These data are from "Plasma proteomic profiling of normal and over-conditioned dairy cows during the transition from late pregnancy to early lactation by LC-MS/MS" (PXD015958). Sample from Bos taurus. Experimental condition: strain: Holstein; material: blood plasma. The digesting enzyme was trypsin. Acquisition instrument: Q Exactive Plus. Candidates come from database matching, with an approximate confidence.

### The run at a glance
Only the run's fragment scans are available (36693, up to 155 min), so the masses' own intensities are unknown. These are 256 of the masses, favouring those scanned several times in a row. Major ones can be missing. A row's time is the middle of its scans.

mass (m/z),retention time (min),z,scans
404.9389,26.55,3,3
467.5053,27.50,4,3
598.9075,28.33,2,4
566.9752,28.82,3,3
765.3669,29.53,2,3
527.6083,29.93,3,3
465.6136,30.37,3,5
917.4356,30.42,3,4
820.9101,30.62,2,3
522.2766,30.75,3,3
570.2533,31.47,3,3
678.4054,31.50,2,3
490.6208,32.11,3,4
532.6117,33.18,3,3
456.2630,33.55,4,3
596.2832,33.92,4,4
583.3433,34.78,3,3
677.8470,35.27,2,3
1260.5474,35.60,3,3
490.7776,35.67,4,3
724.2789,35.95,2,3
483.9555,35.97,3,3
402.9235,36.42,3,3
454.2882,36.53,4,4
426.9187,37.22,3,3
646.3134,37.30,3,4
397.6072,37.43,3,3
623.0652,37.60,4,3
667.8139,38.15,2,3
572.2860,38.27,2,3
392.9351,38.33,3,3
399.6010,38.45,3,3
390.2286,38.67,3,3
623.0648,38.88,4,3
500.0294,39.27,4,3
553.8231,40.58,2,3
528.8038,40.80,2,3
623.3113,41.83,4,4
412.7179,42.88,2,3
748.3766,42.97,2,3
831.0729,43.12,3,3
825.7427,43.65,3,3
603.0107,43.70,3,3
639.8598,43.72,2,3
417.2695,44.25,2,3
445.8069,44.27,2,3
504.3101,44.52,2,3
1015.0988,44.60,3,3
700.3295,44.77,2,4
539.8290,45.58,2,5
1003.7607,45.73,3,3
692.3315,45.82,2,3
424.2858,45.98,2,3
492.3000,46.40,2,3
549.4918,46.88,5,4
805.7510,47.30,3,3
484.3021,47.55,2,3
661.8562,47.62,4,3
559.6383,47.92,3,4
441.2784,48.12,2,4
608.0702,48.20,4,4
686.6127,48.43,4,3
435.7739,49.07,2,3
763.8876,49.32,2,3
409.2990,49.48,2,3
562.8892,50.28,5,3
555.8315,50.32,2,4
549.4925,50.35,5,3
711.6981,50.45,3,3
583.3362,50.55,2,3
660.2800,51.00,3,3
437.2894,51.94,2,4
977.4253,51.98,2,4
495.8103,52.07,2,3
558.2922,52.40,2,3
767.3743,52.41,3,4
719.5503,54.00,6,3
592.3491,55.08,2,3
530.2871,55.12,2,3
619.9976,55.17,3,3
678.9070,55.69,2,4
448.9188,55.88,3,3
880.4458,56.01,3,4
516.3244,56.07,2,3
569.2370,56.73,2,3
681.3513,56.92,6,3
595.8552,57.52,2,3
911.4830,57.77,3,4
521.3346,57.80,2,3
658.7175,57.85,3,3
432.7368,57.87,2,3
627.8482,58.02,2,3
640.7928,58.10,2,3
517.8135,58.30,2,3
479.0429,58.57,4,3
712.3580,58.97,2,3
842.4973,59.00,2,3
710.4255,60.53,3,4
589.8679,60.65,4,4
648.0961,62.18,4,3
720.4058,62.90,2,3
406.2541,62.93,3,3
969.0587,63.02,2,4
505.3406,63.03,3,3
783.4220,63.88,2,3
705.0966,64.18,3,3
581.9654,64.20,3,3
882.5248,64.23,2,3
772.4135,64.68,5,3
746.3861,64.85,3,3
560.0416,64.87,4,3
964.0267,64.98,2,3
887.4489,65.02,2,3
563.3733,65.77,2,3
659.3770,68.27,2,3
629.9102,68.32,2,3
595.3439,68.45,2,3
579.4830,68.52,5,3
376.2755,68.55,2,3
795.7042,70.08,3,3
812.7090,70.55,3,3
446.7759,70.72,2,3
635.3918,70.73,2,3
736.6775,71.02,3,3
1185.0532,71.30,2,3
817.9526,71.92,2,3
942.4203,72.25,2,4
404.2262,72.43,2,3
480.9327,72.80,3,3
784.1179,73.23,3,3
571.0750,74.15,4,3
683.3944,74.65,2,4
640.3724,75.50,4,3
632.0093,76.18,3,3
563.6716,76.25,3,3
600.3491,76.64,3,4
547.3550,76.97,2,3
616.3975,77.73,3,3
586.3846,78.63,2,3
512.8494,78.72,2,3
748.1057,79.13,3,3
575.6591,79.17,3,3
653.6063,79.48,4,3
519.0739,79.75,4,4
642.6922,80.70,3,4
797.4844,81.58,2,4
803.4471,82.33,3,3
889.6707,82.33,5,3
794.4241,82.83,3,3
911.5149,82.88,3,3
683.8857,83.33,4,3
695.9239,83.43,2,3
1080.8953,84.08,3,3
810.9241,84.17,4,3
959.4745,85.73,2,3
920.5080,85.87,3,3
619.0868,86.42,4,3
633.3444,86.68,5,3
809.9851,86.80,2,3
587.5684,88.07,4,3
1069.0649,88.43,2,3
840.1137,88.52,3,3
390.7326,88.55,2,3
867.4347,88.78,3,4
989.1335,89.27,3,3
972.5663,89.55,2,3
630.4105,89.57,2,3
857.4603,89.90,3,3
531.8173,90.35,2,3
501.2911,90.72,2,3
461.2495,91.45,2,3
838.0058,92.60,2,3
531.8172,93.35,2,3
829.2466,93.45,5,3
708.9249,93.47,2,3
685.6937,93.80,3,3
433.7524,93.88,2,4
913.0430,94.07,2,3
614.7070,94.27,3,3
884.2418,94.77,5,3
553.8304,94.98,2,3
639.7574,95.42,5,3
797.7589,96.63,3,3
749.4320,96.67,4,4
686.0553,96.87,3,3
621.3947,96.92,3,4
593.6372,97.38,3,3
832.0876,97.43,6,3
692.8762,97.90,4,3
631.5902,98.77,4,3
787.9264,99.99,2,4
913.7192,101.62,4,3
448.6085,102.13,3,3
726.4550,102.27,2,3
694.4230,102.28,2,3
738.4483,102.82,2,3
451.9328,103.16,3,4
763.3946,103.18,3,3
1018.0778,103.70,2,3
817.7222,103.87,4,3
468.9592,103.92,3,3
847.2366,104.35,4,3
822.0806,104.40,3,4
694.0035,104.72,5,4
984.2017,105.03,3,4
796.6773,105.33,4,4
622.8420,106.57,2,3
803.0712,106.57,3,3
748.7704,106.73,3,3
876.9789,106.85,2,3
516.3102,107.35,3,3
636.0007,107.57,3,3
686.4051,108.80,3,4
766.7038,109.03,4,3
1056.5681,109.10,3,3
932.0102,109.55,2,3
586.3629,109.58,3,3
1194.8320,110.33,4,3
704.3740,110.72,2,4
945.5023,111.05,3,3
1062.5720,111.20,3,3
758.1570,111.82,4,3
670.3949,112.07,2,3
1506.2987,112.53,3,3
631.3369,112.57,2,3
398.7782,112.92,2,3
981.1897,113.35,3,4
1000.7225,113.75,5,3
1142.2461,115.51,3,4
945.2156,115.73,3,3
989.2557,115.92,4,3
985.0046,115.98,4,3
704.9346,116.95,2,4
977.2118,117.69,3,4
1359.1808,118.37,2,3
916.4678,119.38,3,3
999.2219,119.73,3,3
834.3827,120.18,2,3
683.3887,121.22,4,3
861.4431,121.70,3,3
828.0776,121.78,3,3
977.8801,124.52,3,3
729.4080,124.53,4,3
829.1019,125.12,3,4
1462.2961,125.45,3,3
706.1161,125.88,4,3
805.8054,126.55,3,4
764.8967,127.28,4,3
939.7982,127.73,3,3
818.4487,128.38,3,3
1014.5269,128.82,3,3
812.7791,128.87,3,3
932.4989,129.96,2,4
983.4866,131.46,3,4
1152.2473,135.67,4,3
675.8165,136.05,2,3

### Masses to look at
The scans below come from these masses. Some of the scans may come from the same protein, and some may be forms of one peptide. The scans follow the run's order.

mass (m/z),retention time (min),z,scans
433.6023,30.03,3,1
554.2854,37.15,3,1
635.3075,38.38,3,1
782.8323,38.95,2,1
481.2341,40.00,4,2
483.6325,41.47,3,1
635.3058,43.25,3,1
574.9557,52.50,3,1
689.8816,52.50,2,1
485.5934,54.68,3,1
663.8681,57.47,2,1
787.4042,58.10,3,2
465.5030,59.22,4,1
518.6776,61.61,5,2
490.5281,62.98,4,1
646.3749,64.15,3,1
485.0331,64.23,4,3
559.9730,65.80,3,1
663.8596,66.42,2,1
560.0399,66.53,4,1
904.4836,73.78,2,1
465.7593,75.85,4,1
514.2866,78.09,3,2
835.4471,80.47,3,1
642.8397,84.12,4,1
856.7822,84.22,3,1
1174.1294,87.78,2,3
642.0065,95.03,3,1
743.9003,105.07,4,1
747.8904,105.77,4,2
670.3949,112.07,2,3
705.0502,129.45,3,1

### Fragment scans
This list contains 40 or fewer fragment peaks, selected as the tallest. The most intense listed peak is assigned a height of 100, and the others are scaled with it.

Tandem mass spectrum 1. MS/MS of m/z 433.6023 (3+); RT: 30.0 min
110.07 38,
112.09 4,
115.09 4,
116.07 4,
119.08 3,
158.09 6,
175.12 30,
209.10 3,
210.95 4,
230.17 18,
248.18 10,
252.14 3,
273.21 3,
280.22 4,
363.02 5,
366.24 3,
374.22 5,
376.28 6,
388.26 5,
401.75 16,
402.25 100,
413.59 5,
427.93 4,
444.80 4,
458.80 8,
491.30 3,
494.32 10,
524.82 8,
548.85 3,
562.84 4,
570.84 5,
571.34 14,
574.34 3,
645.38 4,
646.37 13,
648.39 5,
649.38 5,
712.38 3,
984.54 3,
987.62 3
Best match: [TMT6plex]-K[TMT6plex]SEIAHR [probable]
Annotation: 175.12 y1, 712.38 y6, 402.25 b3^2, 458.80 b4^2, 987.62 b5, 494.32 b5^2, 562.84 b6^2, 158.09 y1-17, 427.93 p-17^3, 209.10 internal-AH, 110.07 H immonium, 112.09 R-17 immonium, 230.17 intact tag

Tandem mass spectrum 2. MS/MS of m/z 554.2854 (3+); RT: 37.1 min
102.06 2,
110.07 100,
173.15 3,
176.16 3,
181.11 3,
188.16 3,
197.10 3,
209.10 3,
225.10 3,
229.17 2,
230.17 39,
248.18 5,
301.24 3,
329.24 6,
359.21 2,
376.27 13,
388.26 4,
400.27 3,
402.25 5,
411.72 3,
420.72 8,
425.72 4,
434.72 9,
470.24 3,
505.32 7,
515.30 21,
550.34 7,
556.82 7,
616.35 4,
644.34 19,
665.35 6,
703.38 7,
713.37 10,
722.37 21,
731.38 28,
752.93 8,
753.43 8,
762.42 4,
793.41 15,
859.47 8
Best match: [TMT6plex]-VADESHAGC[Carbamidomethyl]EK[TMT6plex] [confident]
Annotation: 376.27 y1, 505.32 y2, 665.35 y3, 722.37 y4, 793.41 y5, 329.24 b1, 400.27 b2, 515.30 b3, 644.34 b4, 731.38 b5, 434.72 b6^2, 470.24 b7^2, 713.37 b5-18, 425.72 b6-18^2, 301.24 a1, 616.35 a4, 703.38 a5, 181.11 internal-HA-28, 197.10 internal-SH-28, 209.10 internal-HA, 225.10 internal-SH, 102.06 E immonium, 110.07 H immonium, 230.17 intact tag

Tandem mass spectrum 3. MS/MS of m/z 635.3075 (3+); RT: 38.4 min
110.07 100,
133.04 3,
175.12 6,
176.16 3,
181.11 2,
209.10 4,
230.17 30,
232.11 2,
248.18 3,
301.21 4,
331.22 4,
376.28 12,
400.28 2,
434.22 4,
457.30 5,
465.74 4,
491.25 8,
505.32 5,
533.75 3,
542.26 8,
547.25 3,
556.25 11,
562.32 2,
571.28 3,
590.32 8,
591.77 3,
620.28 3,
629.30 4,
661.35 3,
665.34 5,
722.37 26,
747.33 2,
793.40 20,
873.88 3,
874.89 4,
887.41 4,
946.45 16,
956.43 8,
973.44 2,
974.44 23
Compared with scan 2, the neutral mass is about 243.07 Da heavier. The peaks in common include that scan's y1, y2, y3, y4 and y5. Moved by the same mass, divided by the ion's charge: that scan's b4 to 887.41 (b6 here), b5 to 974.44 (b7 here), b6^2 to 556.25 (b8^2 here), b7^2 to 591.77 (b9^2 here).
Best match: [TMT6plex]-TC[Carbamidomethyl]VAD[Dehydrated]ESHAGC[Carbamidomethyl]EK[TMT6plex] [possible] or [TMT6plex]-TC[Carbamidomethyl]VADE[Dehydrated]SHAGC[Carbamidomethyl]EK[TMT6plex] [unlikely] or [TMT6plex]-TC[Carbamidomethyl]VADES[Dehydrated]HAGC[Carbamidomethyl]EK[TMT6plex] [unlikely]
Localization is not certain.
Annotation (top candidate): 376.28 y1, 505.32 y2, 665.34 y3, 722.37 y4, 793.40 y5, 465.74 y6^2, 331.22 b1, 491.25 b2, 590.32 b3, 661.35 b4, 887.41 b6, 974.44 b7, 556.25 b8^2, 591.77 b9^2, 620.28 b10^2, 956.43 b7-18, 547.25 b8-18^2, 562.32 a3, 946.45 a7, 629.30 p-18^3, 181.11 internal-HA-28, 209.10 internal-HA, 110.07 H immonium, 133.04 C(cam) immonium, 230.17 intact tag

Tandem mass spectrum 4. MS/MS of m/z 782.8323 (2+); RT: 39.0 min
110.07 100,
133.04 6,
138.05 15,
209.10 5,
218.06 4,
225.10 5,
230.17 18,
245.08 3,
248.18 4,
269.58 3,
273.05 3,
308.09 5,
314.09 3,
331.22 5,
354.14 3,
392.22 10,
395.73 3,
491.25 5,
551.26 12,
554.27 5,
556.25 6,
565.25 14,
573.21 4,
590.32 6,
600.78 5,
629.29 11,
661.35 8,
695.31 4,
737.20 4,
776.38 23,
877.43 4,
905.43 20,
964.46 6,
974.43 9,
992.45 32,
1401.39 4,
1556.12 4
Best match: [TMT6plex]-TC[Carbamidomethyl]VADESHAGC[Carbamidomethyl]E [confident]
Annotation: 308.09 y2, 573.21 y5, 331.22 b1, 491.25 b2, 590.32 b3, 661.35 b4, 776.38 b5, 905.43 b6, 992.45 b7, 565.25 b8^2, 600.78 b9^2, 629.29 b10^2, 974.43 b7-18, 556.25 b8-18^2, 964.46 a7, 209.10 internal-HA, 218.06 internal-GC[Carbamidomethyl], 225.10 internal-SH, 245.08 internal-DE, 354.14 internal-ESH, 110.07 H immonium, 133.04 C(cam) immonium, 230.17 intact tag

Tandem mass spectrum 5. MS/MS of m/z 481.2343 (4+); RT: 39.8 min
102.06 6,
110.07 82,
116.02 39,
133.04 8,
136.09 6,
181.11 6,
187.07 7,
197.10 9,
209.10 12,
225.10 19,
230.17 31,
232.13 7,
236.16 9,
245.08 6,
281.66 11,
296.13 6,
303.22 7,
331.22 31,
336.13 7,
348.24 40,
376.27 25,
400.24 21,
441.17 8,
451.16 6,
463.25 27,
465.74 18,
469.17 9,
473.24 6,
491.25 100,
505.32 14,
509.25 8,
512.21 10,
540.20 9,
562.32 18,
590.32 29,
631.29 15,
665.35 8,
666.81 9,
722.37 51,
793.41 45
Compared with scan 2, the neutral mass is about 261.07 Da heavier. Shared peaks include that scan's y1, y2, y3, y4 and y5. Shifted by that mass: that scan's b1 to 590.32 (b3 here).
Best match: [TMT6plex]-TC[Carbamidomethyl]VADESHAGC[Carbamidomethyl]EK[TMT6plex] [confident]
Annotation: 376.27 y1, 505.32 y2, 665.35 y3, 722.37 y4, 793.41 y5, 465.74 y6^2, 509.25 y7^2, 631.29 y9^2, 666.81 y10^2, 331.22 b1, 491.25 b2, 590.32 b3, 473.24 b2-18, 303.22 a1, 463.25 a2, 562.32 a3, 181.11 internal-HA-28, 187.07 internal-AD, 197.10 internal-SH-28, 209.10 internal-HA, 225.10 internal-SH, 245.08 internal-DE, 296.13 internal-SHA, 469.17 internal-DESH, 102.06 E immonium, 110.07 H immonium, 133.04 C(cam) immonium, 230.17 intact tag

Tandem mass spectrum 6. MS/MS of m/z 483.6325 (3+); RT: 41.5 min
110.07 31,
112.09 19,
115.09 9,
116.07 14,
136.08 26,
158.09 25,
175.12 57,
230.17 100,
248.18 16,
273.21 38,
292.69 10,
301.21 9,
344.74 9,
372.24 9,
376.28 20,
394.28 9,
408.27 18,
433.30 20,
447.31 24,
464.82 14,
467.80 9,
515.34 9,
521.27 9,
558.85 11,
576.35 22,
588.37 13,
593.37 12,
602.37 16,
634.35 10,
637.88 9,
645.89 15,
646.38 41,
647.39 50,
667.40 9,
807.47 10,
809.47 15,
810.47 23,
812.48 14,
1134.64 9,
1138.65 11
Best match: [TMT6plex]-EK[TMT6plex]VLTSSAR [confident]
Annotation: 175.12 y1, 521.27 y5, 634.35 y6, 408.27 b3^2, 464.82 b4^2, 515.34 b5^2, 558.85 b6^2, 602.37 b7^2, 637.88 b8^2, 158.09 y1-17, 593.37 b7-18^2, 112.09 R-17 immonium, 230.17 intact tag

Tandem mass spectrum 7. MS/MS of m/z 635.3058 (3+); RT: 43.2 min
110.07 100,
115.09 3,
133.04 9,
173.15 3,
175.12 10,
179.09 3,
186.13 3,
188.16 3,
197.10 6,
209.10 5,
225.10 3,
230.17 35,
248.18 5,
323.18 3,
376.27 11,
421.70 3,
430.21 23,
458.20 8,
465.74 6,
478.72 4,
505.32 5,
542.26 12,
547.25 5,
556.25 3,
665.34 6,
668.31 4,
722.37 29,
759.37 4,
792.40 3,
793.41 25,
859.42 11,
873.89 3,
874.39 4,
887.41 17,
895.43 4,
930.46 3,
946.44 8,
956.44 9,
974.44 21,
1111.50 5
Best match: [TMT6plex]-TC[Carbamidomethyl]VAD[Dehydrated]ESHAGC[Carbamidomethyl]EK[TMT6plex] [unlikely] or [TMT6plex]-T[Dehydrated]C[Carbamidomethyl]VADESHAGC[Carbamidomethyl]EK[TMT6plex] [unlikely] or [TMT6plex]-TC[Carbamidomethyl]VADE[Dehydrated]SHAGC[Carbamidomethyl]EK[TMT6plex] [unlikely]
Localization is not certain.
Annotation (top candidate): 376.27 y1, 505.32 y2, 665.34 y3, 722.37 y4, 793.41 y5, 930.46 y6, 465.74 y6^2, 887.41 b6, 974.44 b7, 1111.50 b8, 556.25 b8^2, 956.44 b7-18, 547.25 b8-18^2, 859.42 a6, 946.44 a7, 197.10 internal-SH-28, 209.10 internal-HA, 225.10 internal-SH, 110.07 H immonium, 133.04 C(cam) immonium, 230.17 intact tag

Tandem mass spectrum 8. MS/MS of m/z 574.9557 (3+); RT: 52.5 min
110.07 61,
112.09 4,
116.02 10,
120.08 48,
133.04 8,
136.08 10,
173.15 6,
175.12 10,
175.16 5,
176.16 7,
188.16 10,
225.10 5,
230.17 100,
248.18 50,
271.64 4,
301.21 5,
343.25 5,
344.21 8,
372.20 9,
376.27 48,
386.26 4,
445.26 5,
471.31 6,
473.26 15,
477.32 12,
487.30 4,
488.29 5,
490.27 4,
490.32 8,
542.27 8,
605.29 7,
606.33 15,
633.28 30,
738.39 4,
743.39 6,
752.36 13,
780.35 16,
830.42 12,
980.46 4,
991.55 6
Best match: [TMT6plex]-NEC[Carbamidomethyl]FLSHK[TMT6plex]DD [confident]
Annotation: 606.33 y3, 743.39 y4, 372.20 y4^2, 830.42 y5, 344.21 b1, 473.26 b2, 633.28 b3, 780.35 b4, 980.46 b6, 445.26 a2, 605.29 a3, 752.36 a4, 110.07 H immonium, 120.08 F immonium, 133.04 C(cam) immonium, 230.17 intact tag

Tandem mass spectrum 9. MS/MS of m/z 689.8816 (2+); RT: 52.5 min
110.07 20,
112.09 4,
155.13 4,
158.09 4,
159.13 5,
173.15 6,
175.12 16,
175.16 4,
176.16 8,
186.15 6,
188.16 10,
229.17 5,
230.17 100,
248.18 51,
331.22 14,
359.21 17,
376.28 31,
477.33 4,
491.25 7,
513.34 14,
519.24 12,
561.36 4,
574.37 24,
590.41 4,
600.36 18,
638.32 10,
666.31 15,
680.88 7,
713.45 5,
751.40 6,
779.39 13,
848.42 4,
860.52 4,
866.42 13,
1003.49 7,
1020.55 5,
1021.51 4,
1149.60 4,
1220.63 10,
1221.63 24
Best match: [TMT6plex]-EC[Carbamidomethyl]FLSHK[TMT6plex] [confident]
Annotation: 376.28 y1, 513.34 y2, 600.36 y3, 713.45 y4, 860.52 y5, 1020.55 y6, 359.21 b1, 519.24 b2, 666.31 b3, 779.39 b4, 866.42 b5, 1003.49 b6, 848.42 b5-18, 331.22 a1, 491.25 a2, 638.32 a3, 751.40 a4, 680.88 p-18^2, 110.07 H immonium, 230.17 intact tag

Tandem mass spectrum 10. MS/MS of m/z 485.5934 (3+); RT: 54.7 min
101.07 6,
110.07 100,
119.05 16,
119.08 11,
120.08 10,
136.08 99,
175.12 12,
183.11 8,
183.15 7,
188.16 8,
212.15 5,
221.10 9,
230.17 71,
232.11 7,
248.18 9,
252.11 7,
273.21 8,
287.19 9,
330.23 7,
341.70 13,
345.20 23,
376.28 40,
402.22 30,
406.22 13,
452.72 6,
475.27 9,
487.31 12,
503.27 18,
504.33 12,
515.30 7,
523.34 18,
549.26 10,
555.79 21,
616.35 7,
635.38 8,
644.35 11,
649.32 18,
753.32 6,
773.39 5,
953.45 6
Best match: none found

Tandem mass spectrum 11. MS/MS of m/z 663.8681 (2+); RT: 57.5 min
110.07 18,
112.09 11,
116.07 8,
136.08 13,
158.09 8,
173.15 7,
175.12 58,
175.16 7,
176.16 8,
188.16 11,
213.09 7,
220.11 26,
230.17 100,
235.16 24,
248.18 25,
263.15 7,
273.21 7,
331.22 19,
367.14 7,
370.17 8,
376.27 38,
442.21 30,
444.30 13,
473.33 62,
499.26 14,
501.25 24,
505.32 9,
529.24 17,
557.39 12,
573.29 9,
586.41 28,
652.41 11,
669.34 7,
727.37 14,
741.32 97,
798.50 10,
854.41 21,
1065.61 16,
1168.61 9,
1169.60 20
Best match: [TMT6plex]-D[Dehydrated]DSPDLPK[TMT6plex] [possible] or [TMT6plex]-DD[Dehydrated]SPDLPK[TMT6plex] [possible]
Localization is not certain.
Annotation (top candidate): 376.27 y1, 473.33 y2, 586.41 y3, 798.50 y5, 442.21 b2, 529.24 b3, 741.32 b5, 854.41 b6, 501.25 a3, 230.17 intact tag

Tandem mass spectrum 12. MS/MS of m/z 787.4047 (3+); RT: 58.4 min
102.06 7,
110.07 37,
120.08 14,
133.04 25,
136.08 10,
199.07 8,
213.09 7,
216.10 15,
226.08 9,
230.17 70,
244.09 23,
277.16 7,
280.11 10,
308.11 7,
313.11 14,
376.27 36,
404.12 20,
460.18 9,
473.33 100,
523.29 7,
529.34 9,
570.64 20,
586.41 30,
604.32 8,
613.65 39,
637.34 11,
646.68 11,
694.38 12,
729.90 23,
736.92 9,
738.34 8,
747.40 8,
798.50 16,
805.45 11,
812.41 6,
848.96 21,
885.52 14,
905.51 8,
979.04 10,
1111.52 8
Best match: NEC[Carbamidomethyl]FLSHK[TMT6plex]DDSPDLPK[TMT6plex] [confident]
Annotation: 376.27 y1, 473.33 y2, 586.41 y3, 885.52 y6, 736.92 y9^2, 805.45 y10^2, 848.96 y11^2, 905.51 y12^2, 979.04 y13^2, 244.09 b2, 404.12 b3, 738.34 b10^2, 226.08 b2-18, 216.10 a2, 213.09 internal-PD, 280.11 internal-C[Carbamidomethyl]F-28, 308.11 internal-C[Carbamidomethyl]F, 102.06 E immonium, 110.07 H immonium, 120.08 F immonium, 133.04 C(cam) immonium, 230.17 intact tag

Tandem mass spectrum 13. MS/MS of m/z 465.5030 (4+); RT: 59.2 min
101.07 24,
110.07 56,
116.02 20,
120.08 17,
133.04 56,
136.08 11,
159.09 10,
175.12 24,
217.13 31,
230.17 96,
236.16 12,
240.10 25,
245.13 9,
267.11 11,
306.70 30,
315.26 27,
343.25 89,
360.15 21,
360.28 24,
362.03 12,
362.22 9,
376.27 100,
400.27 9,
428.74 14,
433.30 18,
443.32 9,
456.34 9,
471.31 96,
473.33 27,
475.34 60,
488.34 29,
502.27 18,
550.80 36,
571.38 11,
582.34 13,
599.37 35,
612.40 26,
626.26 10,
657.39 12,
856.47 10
Best match: [TMT6plex]-LQQC[Carbamidomethyl]PFDEHVK[TMT6plex] [confident]
Annotation: 376.27 y1, 475.34 y2, 612.40 y3, 306.70 y3^2, 428.74 y5^2, 502.27 y6^2, 550.80 y7^2, 343.25 b1, 471.31 b2, 599.37 b3, 362.22 y4-18^2, 582.34 b3-17, 315.26 a1, 571.38 a3, 217.13 internal-PF-28, 245.13 internal-PF, 267.11 internal-EH, 360.15 internal-PFD, 626.26 internal-PFDEH, 101.07 Q immonium, 110.07 H immonium, 120.08 F immonium, 133.04 C(cam) immonium, 230.17 intact tag

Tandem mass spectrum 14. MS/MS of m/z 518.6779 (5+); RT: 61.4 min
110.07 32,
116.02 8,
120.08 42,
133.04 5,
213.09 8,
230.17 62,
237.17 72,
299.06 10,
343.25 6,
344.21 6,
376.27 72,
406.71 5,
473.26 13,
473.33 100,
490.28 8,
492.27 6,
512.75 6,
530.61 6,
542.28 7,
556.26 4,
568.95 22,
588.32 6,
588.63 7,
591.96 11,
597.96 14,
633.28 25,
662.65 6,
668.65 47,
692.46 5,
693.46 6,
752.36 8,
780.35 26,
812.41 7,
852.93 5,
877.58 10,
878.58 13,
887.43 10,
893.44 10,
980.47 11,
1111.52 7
Against scan 12, this peptide measures about 229.16 Da heavier. The peaks in common include scan 12's y1 and y2. Moved by the same mass, divided by the ion's charge: that scan's b2 to 473.26, b3 to 633.28, b10^2 to 852.93.
Best match: [TMT6plex]-NEC[Carbamidomethyl]FLSHK[TMT6plex]DDSPDLPK[TMT6plex] [confident]
Annotation: 376.27 y1, 473.33 y2, 237.17 y2^2, 344.21 b1, 473.26 b2, 633.28 b3, 780.35 b4, 893.44 b5, 980.47 b6, 492.27 b8^3, 530.61 b9^3, 852.93 b10^2, 568.95 b10^3, 597.96 b11^3, 668.65 b13^3, 887.43 b11-18^2, 752.36 a4, 213.09 internal-PD, 588.32 internal-K[TMT6plex]DD, 110.07 H immonium, 120.08 F immonium, 133.04 C(cam) immonium, 230.17 intact tag

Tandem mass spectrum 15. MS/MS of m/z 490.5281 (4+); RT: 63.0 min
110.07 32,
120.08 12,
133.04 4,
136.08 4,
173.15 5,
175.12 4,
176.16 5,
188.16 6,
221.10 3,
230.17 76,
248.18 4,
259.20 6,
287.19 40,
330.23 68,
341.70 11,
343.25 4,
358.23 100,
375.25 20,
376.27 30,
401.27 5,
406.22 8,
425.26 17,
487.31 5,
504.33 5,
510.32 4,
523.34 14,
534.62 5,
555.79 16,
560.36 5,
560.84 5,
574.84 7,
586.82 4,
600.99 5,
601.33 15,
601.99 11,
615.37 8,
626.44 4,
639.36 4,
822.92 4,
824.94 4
Best match: none found

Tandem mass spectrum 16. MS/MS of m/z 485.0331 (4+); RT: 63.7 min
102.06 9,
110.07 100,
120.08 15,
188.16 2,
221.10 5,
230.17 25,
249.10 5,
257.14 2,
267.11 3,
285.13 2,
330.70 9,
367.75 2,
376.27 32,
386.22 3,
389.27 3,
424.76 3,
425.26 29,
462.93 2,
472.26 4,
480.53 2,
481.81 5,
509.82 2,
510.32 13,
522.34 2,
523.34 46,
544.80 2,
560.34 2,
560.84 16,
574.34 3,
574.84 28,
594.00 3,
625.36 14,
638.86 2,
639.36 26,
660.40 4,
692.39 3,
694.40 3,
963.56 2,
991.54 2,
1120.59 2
Best match: [TMT6plex]-FK[TMT6plex]DLGEEHFK[TMT6plex] [confident]
Annotation: 376.27 y1, 523.34 y2, 660.40 y3, 330.70 y3^2, 544.80 y7^2, 367.75 b2^2, 425.26 b3^2, 481.81 b4^2, 510.32 b5^2, 574.84 b6^2, 639.36 b7^2, 472.26 b8^3, 386.22 y4-18^2, 480.53 p-18^4, 249.10 internal-EH-18, 257.14 internal-HF-28, 267.11 internal-EH, 285.13 internal-HF, 102.06 E immonium, 110.07 H immonium, 120.08 F immonium, 230.17 intact tag

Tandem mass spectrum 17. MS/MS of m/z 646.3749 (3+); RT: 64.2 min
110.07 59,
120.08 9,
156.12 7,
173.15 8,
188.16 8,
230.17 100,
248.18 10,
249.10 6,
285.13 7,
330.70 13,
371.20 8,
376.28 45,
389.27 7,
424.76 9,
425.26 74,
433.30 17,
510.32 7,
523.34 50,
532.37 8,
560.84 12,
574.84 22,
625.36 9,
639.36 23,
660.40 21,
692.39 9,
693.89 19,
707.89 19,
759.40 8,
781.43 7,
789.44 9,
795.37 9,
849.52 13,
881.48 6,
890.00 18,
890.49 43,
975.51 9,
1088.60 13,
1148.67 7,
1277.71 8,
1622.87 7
Same neutral mass as scan 16, at another charge and at about the same time. The peaks in common include that scan's b3^2, b5^2, b6^2, b7^2, y1, y2, y3 and y3^2.
Best match: [TMT6plex]-FK[TMT6plex]DLGEEHFK[TMT6plex] [confident]
Annotation: 376.28 y1, 523.34 y2, 660.40 y3, 330.70 y3^2, 789.44 y4, 975.51 y6, 1088.60 y7, 849.52 b3, 425.26 b3^2, 510.32 b5^2, 1148.67 b6, 574.84 b6^2, 1277.71 b7, 639.36 b7^2, 707.89 b8^2, 781.43 b9^2, 285.13 internal-HF, 110.07 H immonium, 120.08 F immonium, 230.17 intact tag

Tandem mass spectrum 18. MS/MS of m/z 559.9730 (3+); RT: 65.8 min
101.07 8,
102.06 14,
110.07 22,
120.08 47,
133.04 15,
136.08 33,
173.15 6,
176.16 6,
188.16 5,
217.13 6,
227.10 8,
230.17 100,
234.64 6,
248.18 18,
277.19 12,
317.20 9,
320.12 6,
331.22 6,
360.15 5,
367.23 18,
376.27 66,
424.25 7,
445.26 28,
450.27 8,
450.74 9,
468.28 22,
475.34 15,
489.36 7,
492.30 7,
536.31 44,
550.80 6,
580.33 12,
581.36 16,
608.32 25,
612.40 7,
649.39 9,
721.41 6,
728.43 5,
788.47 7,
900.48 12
Best match: [TMT6plex]-HTLFGDELC[Carbamidomethyl]K[TMT6plex] [confident]
Annotation: 376.27 y1, 536.31 y2, 649.39 y3, 367.23 b1, 468.28 b2, 234.64 b2^2, 581.36 b3, 728.43 b4, 900.48 b6, 450.74 b6^2, 450.27 b2-18, 320.12 internal-FGD, 102.06 E immonium, 110.07 H immonium, 120.08 F immonium, 133.04 C(cam) immonium, 230.17 intact tag

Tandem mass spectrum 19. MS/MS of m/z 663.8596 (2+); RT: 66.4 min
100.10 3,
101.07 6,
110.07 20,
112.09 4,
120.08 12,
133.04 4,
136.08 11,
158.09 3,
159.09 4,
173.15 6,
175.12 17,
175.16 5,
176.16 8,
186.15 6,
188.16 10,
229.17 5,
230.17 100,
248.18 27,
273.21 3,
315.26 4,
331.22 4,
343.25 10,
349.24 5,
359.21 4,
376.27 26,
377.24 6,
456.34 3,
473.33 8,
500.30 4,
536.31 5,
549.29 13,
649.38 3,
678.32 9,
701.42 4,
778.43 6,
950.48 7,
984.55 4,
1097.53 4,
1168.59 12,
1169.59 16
Relative to scan 18, the neutral mass is about 351.19 Da lighter. Shared peaks include scan 18's y1, y2 and y3. Moved by the same mass: that scan's b4 to 377.24 (b1 here), b6 to 549.29 (b3 here).
Best match: [TMT6plex]-FGDELC[Carbamidomethyl]K[TMT6plex] [confident]
Annotation: 376.27 y1, 536.31 y2, 649.38 y3, 778.43 y4, 950.48 y6, 377.24 b1, 549.29 b3, 678.32 b4, 349.24 a1, 120.08 F immonium, 133.04 C(cam) immonium, 230.17 intact tag

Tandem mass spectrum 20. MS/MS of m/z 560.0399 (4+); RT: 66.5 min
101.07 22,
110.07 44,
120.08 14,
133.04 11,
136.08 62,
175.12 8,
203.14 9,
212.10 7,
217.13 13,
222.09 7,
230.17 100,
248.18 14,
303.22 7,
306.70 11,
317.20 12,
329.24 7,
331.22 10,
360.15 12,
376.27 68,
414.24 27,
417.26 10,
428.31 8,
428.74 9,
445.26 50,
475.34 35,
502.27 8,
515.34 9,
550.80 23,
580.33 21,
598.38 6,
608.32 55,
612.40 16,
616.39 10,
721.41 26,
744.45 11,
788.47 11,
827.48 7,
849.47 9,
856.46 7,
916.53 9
Relative to scan 13, this peptide measures about 378.15 Da heavier. Shared peaks include that scan's y1, y2, y3, y3^2, y5^2, y6^2 and y7^2. Moved by the same mass: scan 13's b1 to 721.41 (b4 here), b2 to 849.47 (b5 here).
Best match: [TMT6plex]-SQYLQQC[Carbamidomethyl]PFDEHVK[TMT6plex] [confident]
Annotation: 376.27 y1, 475.34 y2, 612.40 y3, 306.70 y3^2, 856.46 y5, 428.74 y5^2, 502.27 y6^2, 550.80 y7^2, 317.20 b1, 445.26 b2, 608.32 b3, 721.41 b4, 849.47 b5, 417.26 a2, 580.33 a3, 360.15 internal-PFD, 101.07 Q immonium, 110.07 H immonium, 120.08 F immonium, 133.04 C(cam) immonium, 136.08 Y immonium, 230.17 intact tag

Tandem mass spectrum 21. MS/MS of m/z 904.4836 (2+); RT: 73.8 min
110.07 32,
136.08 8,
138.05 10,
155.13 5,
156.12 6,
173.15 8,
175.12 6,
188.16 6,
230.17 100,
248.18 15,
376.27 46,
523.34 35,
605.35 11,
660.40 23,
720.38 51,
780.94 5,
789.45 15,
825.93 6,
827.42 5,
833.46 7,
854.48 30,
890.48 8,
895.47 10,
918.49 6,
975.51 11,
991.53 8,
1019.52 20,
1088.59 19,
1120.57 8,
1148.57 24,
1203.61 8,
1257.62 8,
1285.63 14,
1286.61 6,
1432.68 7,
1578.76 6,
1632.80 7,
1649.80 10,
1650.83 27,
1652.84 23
Compared with scan 17, this peptide measures about 129.15 Da lighter. The peaks in common include scan 17's y1, y2, y3, y4, y6 and y7. Shifted by that mass: scan 17's b3 to 720.38, b6 to 1019.52, b7 to 1148.57.
Best match: [TMT6plex]-FK[Succinyl]DLGEEHFK[TMT6plex] [probable]
Annotation: 376.27 y1, 523.34 y2, 660.40 y3, 789.45 y4, 918.49 y5, 975.51 y6, 1088.59 y7, 1203.61 y8, 605.35 b2, 720.38 b3, 833.46 b4, 890.48 b5, 1019.52 b6, 1148.57 b7, 1285.63 b8, 1432.68 b9, 991.53 a6, 1120.57 a7, 1257.62 a8, 895.47 p-18^2, 110.07 H immonium, 230.17 intact tag

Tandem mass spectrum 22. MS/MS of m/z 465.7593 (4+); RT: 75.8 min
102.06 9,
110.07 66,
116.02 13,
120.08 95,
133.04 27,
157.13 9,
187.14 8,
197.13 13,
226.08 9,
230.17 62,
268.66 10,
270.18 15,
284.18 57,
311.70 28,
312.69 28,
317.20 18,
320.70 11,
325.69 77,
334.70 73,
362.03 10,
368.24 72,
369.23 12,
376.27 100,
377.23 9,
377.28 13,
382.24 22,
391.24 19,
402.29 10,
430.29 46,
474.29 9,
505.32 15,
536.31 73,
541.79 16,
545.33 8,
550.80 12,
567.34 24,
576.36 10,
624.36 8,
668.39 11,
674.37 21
Best match: no reliable match

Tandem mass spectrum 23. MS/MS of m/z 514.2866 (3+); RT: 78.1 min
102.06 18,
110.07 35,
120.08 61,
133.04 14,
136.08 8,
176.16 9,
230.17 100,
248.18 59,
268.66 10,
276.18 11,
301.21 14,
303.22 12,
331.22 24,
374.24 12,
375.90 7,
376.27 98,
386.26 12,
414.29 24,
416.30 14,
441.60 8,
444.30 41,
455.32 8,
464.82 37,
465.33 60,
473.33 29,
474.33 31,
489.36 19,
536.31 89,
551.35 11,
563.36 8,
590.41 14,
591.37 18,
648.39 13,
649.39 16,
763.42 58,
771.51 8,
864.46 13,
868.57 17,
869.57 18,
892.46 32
Compared with scan 18, this peptide measures about 137.06 Da lighter. Recurring here: scan 18's y1, y2 and y3. Moved by the same mass: that scan's b2 to 331.22 (b1 here), b3 to 444.30 (b2 here), b4 to 591.37 (b3 here), b6 to 763.42 (b5 here).
Best match: [TMT6plex]-TLFGDELC[Carbamidomethyl]K[TMT6plex] [confident]
Annotation: 376.27 y1, 536.31 y2, 268.66 y2^2, 649.39 y3, 331.22 b1, 444.30 b2, 591.37 b3, 648.39 b4, 763.42 b5, 892.46 b6, 303.22 a1, 416.30 a2, 864.46 a6, 102.06 E immonium, 120.08 F immonium, 133.04 C(cam) immonium, 230.17 intact tag

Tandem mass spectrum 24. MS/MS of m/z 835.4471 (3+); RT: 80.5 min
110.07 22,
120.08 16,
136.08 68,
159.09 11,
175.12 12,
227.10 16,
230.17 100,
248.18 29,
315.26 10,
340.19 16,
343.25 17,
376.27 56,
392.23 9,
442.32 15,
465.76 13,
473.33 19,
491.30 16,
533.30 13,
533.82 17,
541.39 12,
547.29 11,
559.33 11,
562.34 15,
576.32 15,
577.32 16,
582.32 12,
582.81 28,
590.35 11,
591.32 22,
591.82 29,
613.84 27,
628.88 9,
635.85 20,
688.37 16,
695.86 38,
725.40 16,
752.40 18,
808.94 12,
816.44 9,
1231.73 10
Best match: [TMT6plex]-RHPYFYAPELLYYAN[Deamidated]K[TMT6plex] [confident]
Annotation: 376.27 y1, 491.30 y2, 562.34 y3, 725.40 y4, 392.23 b4^2, 465.76 b5^2, 547.29 b6^2, 582.81 b7^2, 695.86 b9^2, 752.40 b10^2, 808.94 b11^2, 613.84 y8-17^2, 227.10 internal-PE, 340.19 internal-PEL, 110.07 H immonium, 120.08 F immonium, 136.08 Y immonium, 230.17 intact tag

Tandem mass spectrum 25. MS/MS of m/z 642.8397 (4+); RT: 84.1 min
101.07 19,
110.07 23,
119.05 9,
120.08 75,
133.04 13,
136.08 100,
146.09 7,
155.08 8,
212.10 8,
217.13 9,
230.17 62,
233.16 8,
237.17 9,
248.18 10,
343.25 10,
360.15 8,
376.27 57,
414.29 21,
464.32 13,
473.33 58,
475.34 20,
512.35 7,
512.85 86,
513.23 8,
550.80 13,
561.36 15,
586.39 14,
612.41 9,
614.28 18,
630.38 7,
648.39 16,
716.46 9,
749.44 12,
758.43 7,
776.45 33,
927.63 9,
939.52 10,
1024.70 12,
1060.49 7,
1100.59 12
Against scan 20, this peptide measures about 331.20 Da heavier. The peaks in common include scan 20's y1, y2, y3 and y7^2. Moved by the same mass: that scan's b1 to 648.39 (b4 here), b2 to 776.45 (b5 here), b3 to 939.52 (b6 here).
Best match: [TMT6plex]-IAFSQYLQQC[Carbamidomethyl]PFDEHVK[TMT6plex] [confident]
Annotation: 376.27 y1, 475.34 y2, 612.41 y3, 1100.59 y7, 550.80 y7^2, 343.25 b1, 414.29 b2, 561.36 b3, 648.39 b4, 776.45 b5, 939.52 b6, 630.38 b4-18, 758.43 b5-18, 360.15 internal-PFD, 101.07 Q immonium, 110.07 H immonium, 120.08 F immonium, 133.04 C(cam) immonium, 136.08 Y immonium, 230.17 intact tag

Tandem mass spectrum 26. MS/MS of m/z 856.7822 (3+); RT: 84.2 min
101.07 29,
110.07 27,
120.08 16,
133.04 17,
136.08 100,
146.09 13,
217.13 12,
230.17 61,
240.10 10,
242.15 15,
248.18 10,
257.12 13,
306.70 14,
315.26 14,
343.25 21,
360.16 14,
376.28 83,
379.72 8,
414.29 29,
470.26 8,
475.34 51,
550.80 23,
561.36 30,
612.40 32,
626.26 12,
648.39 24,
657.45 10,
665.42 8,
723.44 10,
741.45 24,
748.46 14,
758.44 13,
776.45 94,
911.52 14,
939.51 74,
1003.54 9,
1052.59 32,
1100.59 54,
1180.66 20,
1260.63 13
Same neutral mass as scan 25, in a different charge state and at about the same time. Shared peaks include scan 25's b4, b5, b6, y1, y2, y3, y7 and y7^2.
Best match: [TMT6plex]-IAFSQYLQQC[Carbamidomethyl]PFDEHVK[TMT6plex] [confident]
Annotation: 376.28 y1, 475.34 y2, 612.40 y3, 306.70 y3^2, 741.45 y4, 1003.54 y6, 1100.59 y7, 550.80 y7^2, 1260.63 y8, 343.25 b1, 414.29 b2, 561.36 b3, 648.39 b4, 776.45 b5, 939.51 b6, 1052.59 b7, 1180.66 b8, 723.44 y4-18, 758.44 b5-18, 315.26 a1, 748.46 a5, 911.52 a6, 242.15 internal-LQ, 257.12 internal-QQ, 360.16 internal-PFD, 626.26 internal-PFDEH, 101.07 Q immonium, 110.07 H immonium, 120.08 F immonium, 133.04 C(cam) immonium, 136.08 Y immonium, 230.17 intact tag

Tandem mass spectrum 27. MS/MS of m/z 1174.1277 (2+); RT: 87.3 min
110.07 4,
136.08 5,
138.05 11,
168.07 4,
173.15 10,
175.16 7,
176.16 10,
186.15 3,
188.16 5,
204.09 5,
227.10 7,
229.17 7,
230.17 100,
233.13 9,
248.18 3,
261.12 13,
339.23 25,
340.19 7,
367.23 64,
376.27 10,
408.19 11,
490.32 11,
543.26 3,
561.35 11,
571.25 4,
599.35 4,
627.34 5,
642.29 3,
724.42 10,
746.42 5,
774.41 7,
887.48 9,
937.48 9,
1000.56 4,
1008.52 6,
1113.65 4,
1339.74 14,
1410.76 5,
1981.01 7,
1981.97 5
Best match: [TMT6plex]-HPYFYAPELLYYANK[TMT6plex] [confident]
Annotation: 376.27 y1, 490.32 y2, 561.35 y3, 724.42 y4, 887.48 y5, 1000.56 y6, 1113.65 y7, 1339.74 y9, 1410.76 y10, 1981.01 y14, 367.23 b1, 627.34 b3, 774.41 b4, 937.48 b5, 1008.52 b6, 339.23 a1, 599.35 a3, 746.42 a4, 227.10 internal-PE, 233.13 internal-PY-28, 261.12 internal-PY, 340.19 internal-PEL, 408.19 internal-PYF, 571.25 internal-PYFY, 642.29 internal-PYFYA, 110.07 H immonium, 136.08 Y immonium, 230.17 intact tag

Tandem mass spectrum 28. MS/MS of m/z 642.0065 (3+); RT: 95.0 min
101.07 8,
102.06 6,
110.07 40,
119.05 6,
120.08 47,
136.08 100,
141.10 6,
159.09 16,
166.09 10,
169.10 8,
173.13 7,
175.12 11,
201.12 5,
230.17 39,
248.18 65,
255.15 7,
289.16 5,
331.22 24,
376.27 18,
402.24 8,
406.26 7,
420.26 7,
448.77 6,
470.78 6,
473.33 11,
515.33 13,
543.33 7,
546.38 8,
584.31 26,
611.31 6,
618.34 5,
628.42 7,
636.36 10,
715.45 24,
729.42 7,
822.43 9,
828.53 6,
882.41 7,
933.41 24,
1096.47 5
Best match: [TMT6plex]-MPC[Carbamidomethyl]AEDYLSLILNR [probable]
Annotation: 175.12 y1, 289.16 y2, 402.24 y3, 515.33 y4, 628.42 y5, 715.45 y6, 828.53 y7, 618.34 y10^2, 933.41 b6, 1096.47 b7, 406.26 y7-17^2, 102.06 E immonium, 136.08 Y immonium, 230.17 intact tag

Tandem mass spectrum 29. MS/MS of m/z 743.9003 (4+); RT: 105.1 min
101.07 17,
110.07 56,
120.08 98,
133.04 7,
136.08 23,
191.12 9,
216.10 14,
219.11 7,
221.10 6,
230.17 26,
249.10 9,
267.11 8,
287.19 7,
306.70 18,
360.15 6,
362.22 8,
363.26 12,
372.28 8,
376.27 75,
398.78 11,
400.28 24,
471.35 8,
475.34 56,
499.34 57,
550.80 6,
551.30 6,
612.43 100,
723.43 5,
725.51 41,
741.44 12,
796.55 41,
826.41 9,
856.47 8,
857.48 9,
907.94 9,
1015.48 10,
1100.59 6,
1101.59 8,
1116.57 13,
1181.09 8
Best match: unknown

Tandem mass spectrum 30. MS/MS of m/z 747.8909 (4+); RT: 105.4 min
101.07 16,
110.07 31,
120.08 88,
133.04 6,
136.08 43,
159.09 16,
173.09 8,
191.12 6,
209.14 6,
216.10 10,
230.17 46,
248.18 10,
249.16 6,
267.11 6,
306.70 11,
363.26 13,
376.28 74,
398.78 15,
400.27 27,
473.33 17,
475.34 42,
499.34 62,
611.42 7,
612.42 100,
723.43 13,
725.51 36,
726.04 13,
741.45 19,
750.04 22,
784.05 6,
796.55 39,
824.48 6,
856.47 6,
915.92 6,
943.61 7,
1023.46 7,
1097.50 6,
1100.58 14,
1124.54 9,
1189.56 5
Best match: unidentified

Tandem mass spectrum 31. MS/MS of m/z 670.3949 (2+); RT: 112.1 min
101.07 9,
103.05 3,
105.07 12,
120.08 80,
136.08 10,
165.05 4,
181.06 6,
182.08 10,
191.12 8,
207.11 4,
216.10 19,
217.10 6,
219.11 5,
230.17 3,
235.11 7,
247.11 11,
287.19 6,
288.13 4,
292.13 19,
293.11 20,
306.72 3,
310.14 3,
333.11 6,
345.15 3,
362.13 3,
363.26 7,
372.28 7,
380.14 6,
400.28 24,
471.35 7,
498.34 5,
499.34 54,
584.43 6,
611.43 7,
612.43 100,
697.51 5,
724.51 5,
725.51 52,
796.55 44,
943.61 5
Best match: [TMT6plex]-GLVLIAFSQY [confident]
Annotation: 182.08 y1, 310.14 y2, 287.19 b1, 400.28 b2, 499.34 b3, 612.43 b4, 725.51 b5, 796.55 b6, 943.61 b7, 292.13 y2-18, 293.11 y2-17, 380.14 y3-17, 372.28 a2, 471.35 a3, 584.43 a4, 697.51 a5, 191.12 internal-AF-28, 207.11 internal-FS-28, 216.10 internal-SQ, 217.10 internal-FS-18, 219.11 internal-AF, 235.11 internal-FS, 101.07 Q immonium, 120.08 F immonium, 136.08 Y immonium, 230.17 intact tag

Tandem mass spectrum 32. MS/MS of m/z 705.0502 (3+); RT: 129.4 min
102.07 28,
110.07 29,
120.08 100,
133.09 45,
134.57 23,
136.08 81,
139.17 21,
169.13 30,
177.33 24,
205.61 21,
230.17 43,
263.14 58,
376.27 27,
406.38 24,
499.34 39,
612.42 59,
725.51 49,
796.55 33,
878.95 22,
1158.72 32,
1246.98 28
Relative to scan 31, the neutral mass is about 773.35 Da heavier. Recurring here: that scan's b3, b4, b5 and b6.
Best match: [TMT6plex]-GLVLIAFSQYLQQC[Carbamidomethyl]PF [probable]
Annotation: 263.14 y2, 499.34 b3, 612.42 b4, 725.51 b5, 796.55 b6, 120.08 F immonium, 136.08 Y immonium, 230.17 intact tag

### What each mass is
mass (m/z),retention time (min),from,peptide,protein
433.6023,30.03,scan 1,[TMT6plex]-K[TMT6plex]SEIAHR,ALB
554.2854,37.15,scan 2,[TMT6plex]-VADESHAGC[Carbamidomethyl]EK[TMT6plex],ALB
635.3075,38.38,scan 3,[TMT6plex]-TC[Carbamidomethyl]VAD[Dehydrated]ESHAGC[Carbamidomethyl]EK[TMT6plex] (site uncertain),ALB
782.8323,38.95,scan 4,[TMT6plex]-TC[Carbamidomethyl]VADESHAGC[Carbamidomethyl]E,ALB
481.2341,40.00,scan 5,[TMT6plex]-TC[Carbamidomethyl]VADESHAGC[Carbamidomethyl]EK[TMT6plex],ALB
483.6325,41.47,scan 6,[TMT6plex]-EK[TMT6plex]VLTSSAR,a variant or close relative of ALB
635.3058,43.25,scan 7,[TMT6plex]-TC[Carbamidomethyl]VAD[Dehydrated]ESHAGC[Carbamidomethyl]EK[TMT6plex] (site uncertain),ALB
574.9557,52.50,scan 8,[TMT6plex]-NEC[Carbamidomethyl]FLSHK[TMT6plex]DD,ALB
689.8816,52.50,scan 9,[TMT6plex]-EC[Carbamidomethyl]FLSHK[TMT6plex],ALB
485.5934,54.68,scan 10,unknown,-
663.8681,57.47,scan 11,[TMT6plex]-D[Dehydrated]DSPDLPK[TMT6plex] (site uncertain),ALB
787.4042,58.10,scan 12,NEC[Carbamidomethyl]FLSHK[TMT6plex]DDSPDLPK[TMT6plex],ALB
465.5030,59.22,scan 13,[TMT6plex]-LQQC[Carbamidomethyl]PFDEHVK[TMT6plex],ALB
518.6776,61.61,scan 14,[TMT6plex]-NEC[Carbamidomethyl]FLSHK[TMT6plex]DDSPDLPK[TMT6plex],ALB
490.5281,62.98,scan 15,unknown,-
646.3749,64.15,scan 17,[TMT6plex]-FK[TMT6plex]DLGEEHFK[TMT6plex],ALB
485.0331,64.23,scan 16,[TMT6plex]-FK[TMT6plex]DLGEEHFK[TMT6plex],ALB
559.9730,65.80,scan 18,[TMT6plex]-HTLFGDELC[Carbamidomethyl]K[TMT6plex],ALB
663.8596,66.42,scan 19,[TMT6plex]-FGDELC[Carbamidomethyl]K[TMT6plex],ALB
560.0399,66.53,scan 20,[TMT6plex]-SQYLQQC[Carbamidomethyl]PFDEHVK[TMT6plex],ALB
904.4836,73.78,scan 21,[TMT6plex]-FK[Succinyl]DLGEEHFK[TMT6plex],ALB
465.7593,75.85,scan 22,unknown,-
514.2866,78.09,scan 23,[TMT6plex]-TLFGDELC[Carbamidomethyl]K[TMT6plex],ALB
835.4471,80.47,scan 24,[TMT6plex]-RHPYFYAPELLYYAN[Deamidated]K[TMT6plex],ALB
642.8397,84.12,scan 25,[TMT6plex]-IAFSQYLQQC[Carbamidomethyl]PFDEHVK[TMT6plex],ALB
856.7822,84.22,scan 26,[TMT6plex]-IAFSQYLQQC[Carbamidomethyl]PFDEHVK[TMT6plex],ALB
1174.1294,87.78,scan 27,[TMT6plex]-HPYFYAPELLYYANK[TMT6plex],ALB
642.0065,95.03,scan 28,[TMT6plex]-MPC[Carbamidomethyl]AEDYLSLILNR,a variant or close relative of ALB
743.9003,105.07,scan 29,unknown,-
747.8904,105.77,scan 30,unknown,-
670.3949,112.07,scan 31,[TMT6plex]-GLVLIAFSQY,ALB
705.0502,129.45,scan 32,[TMT6plex]-GLVLIAFSQYLQQC[Carbamidomethyl]PF,ALB

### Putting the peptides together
- Scans 1, 2, 3, 4, 5, 6, 7, 8, 9, 11, 12, 13, 14, 16, 17, 18, 19, 20, 21, 23, 24, 25, 26, 27, 28, 31 and 32: 21 peptides of Albumin (ALB, P02769) or of its close relatives.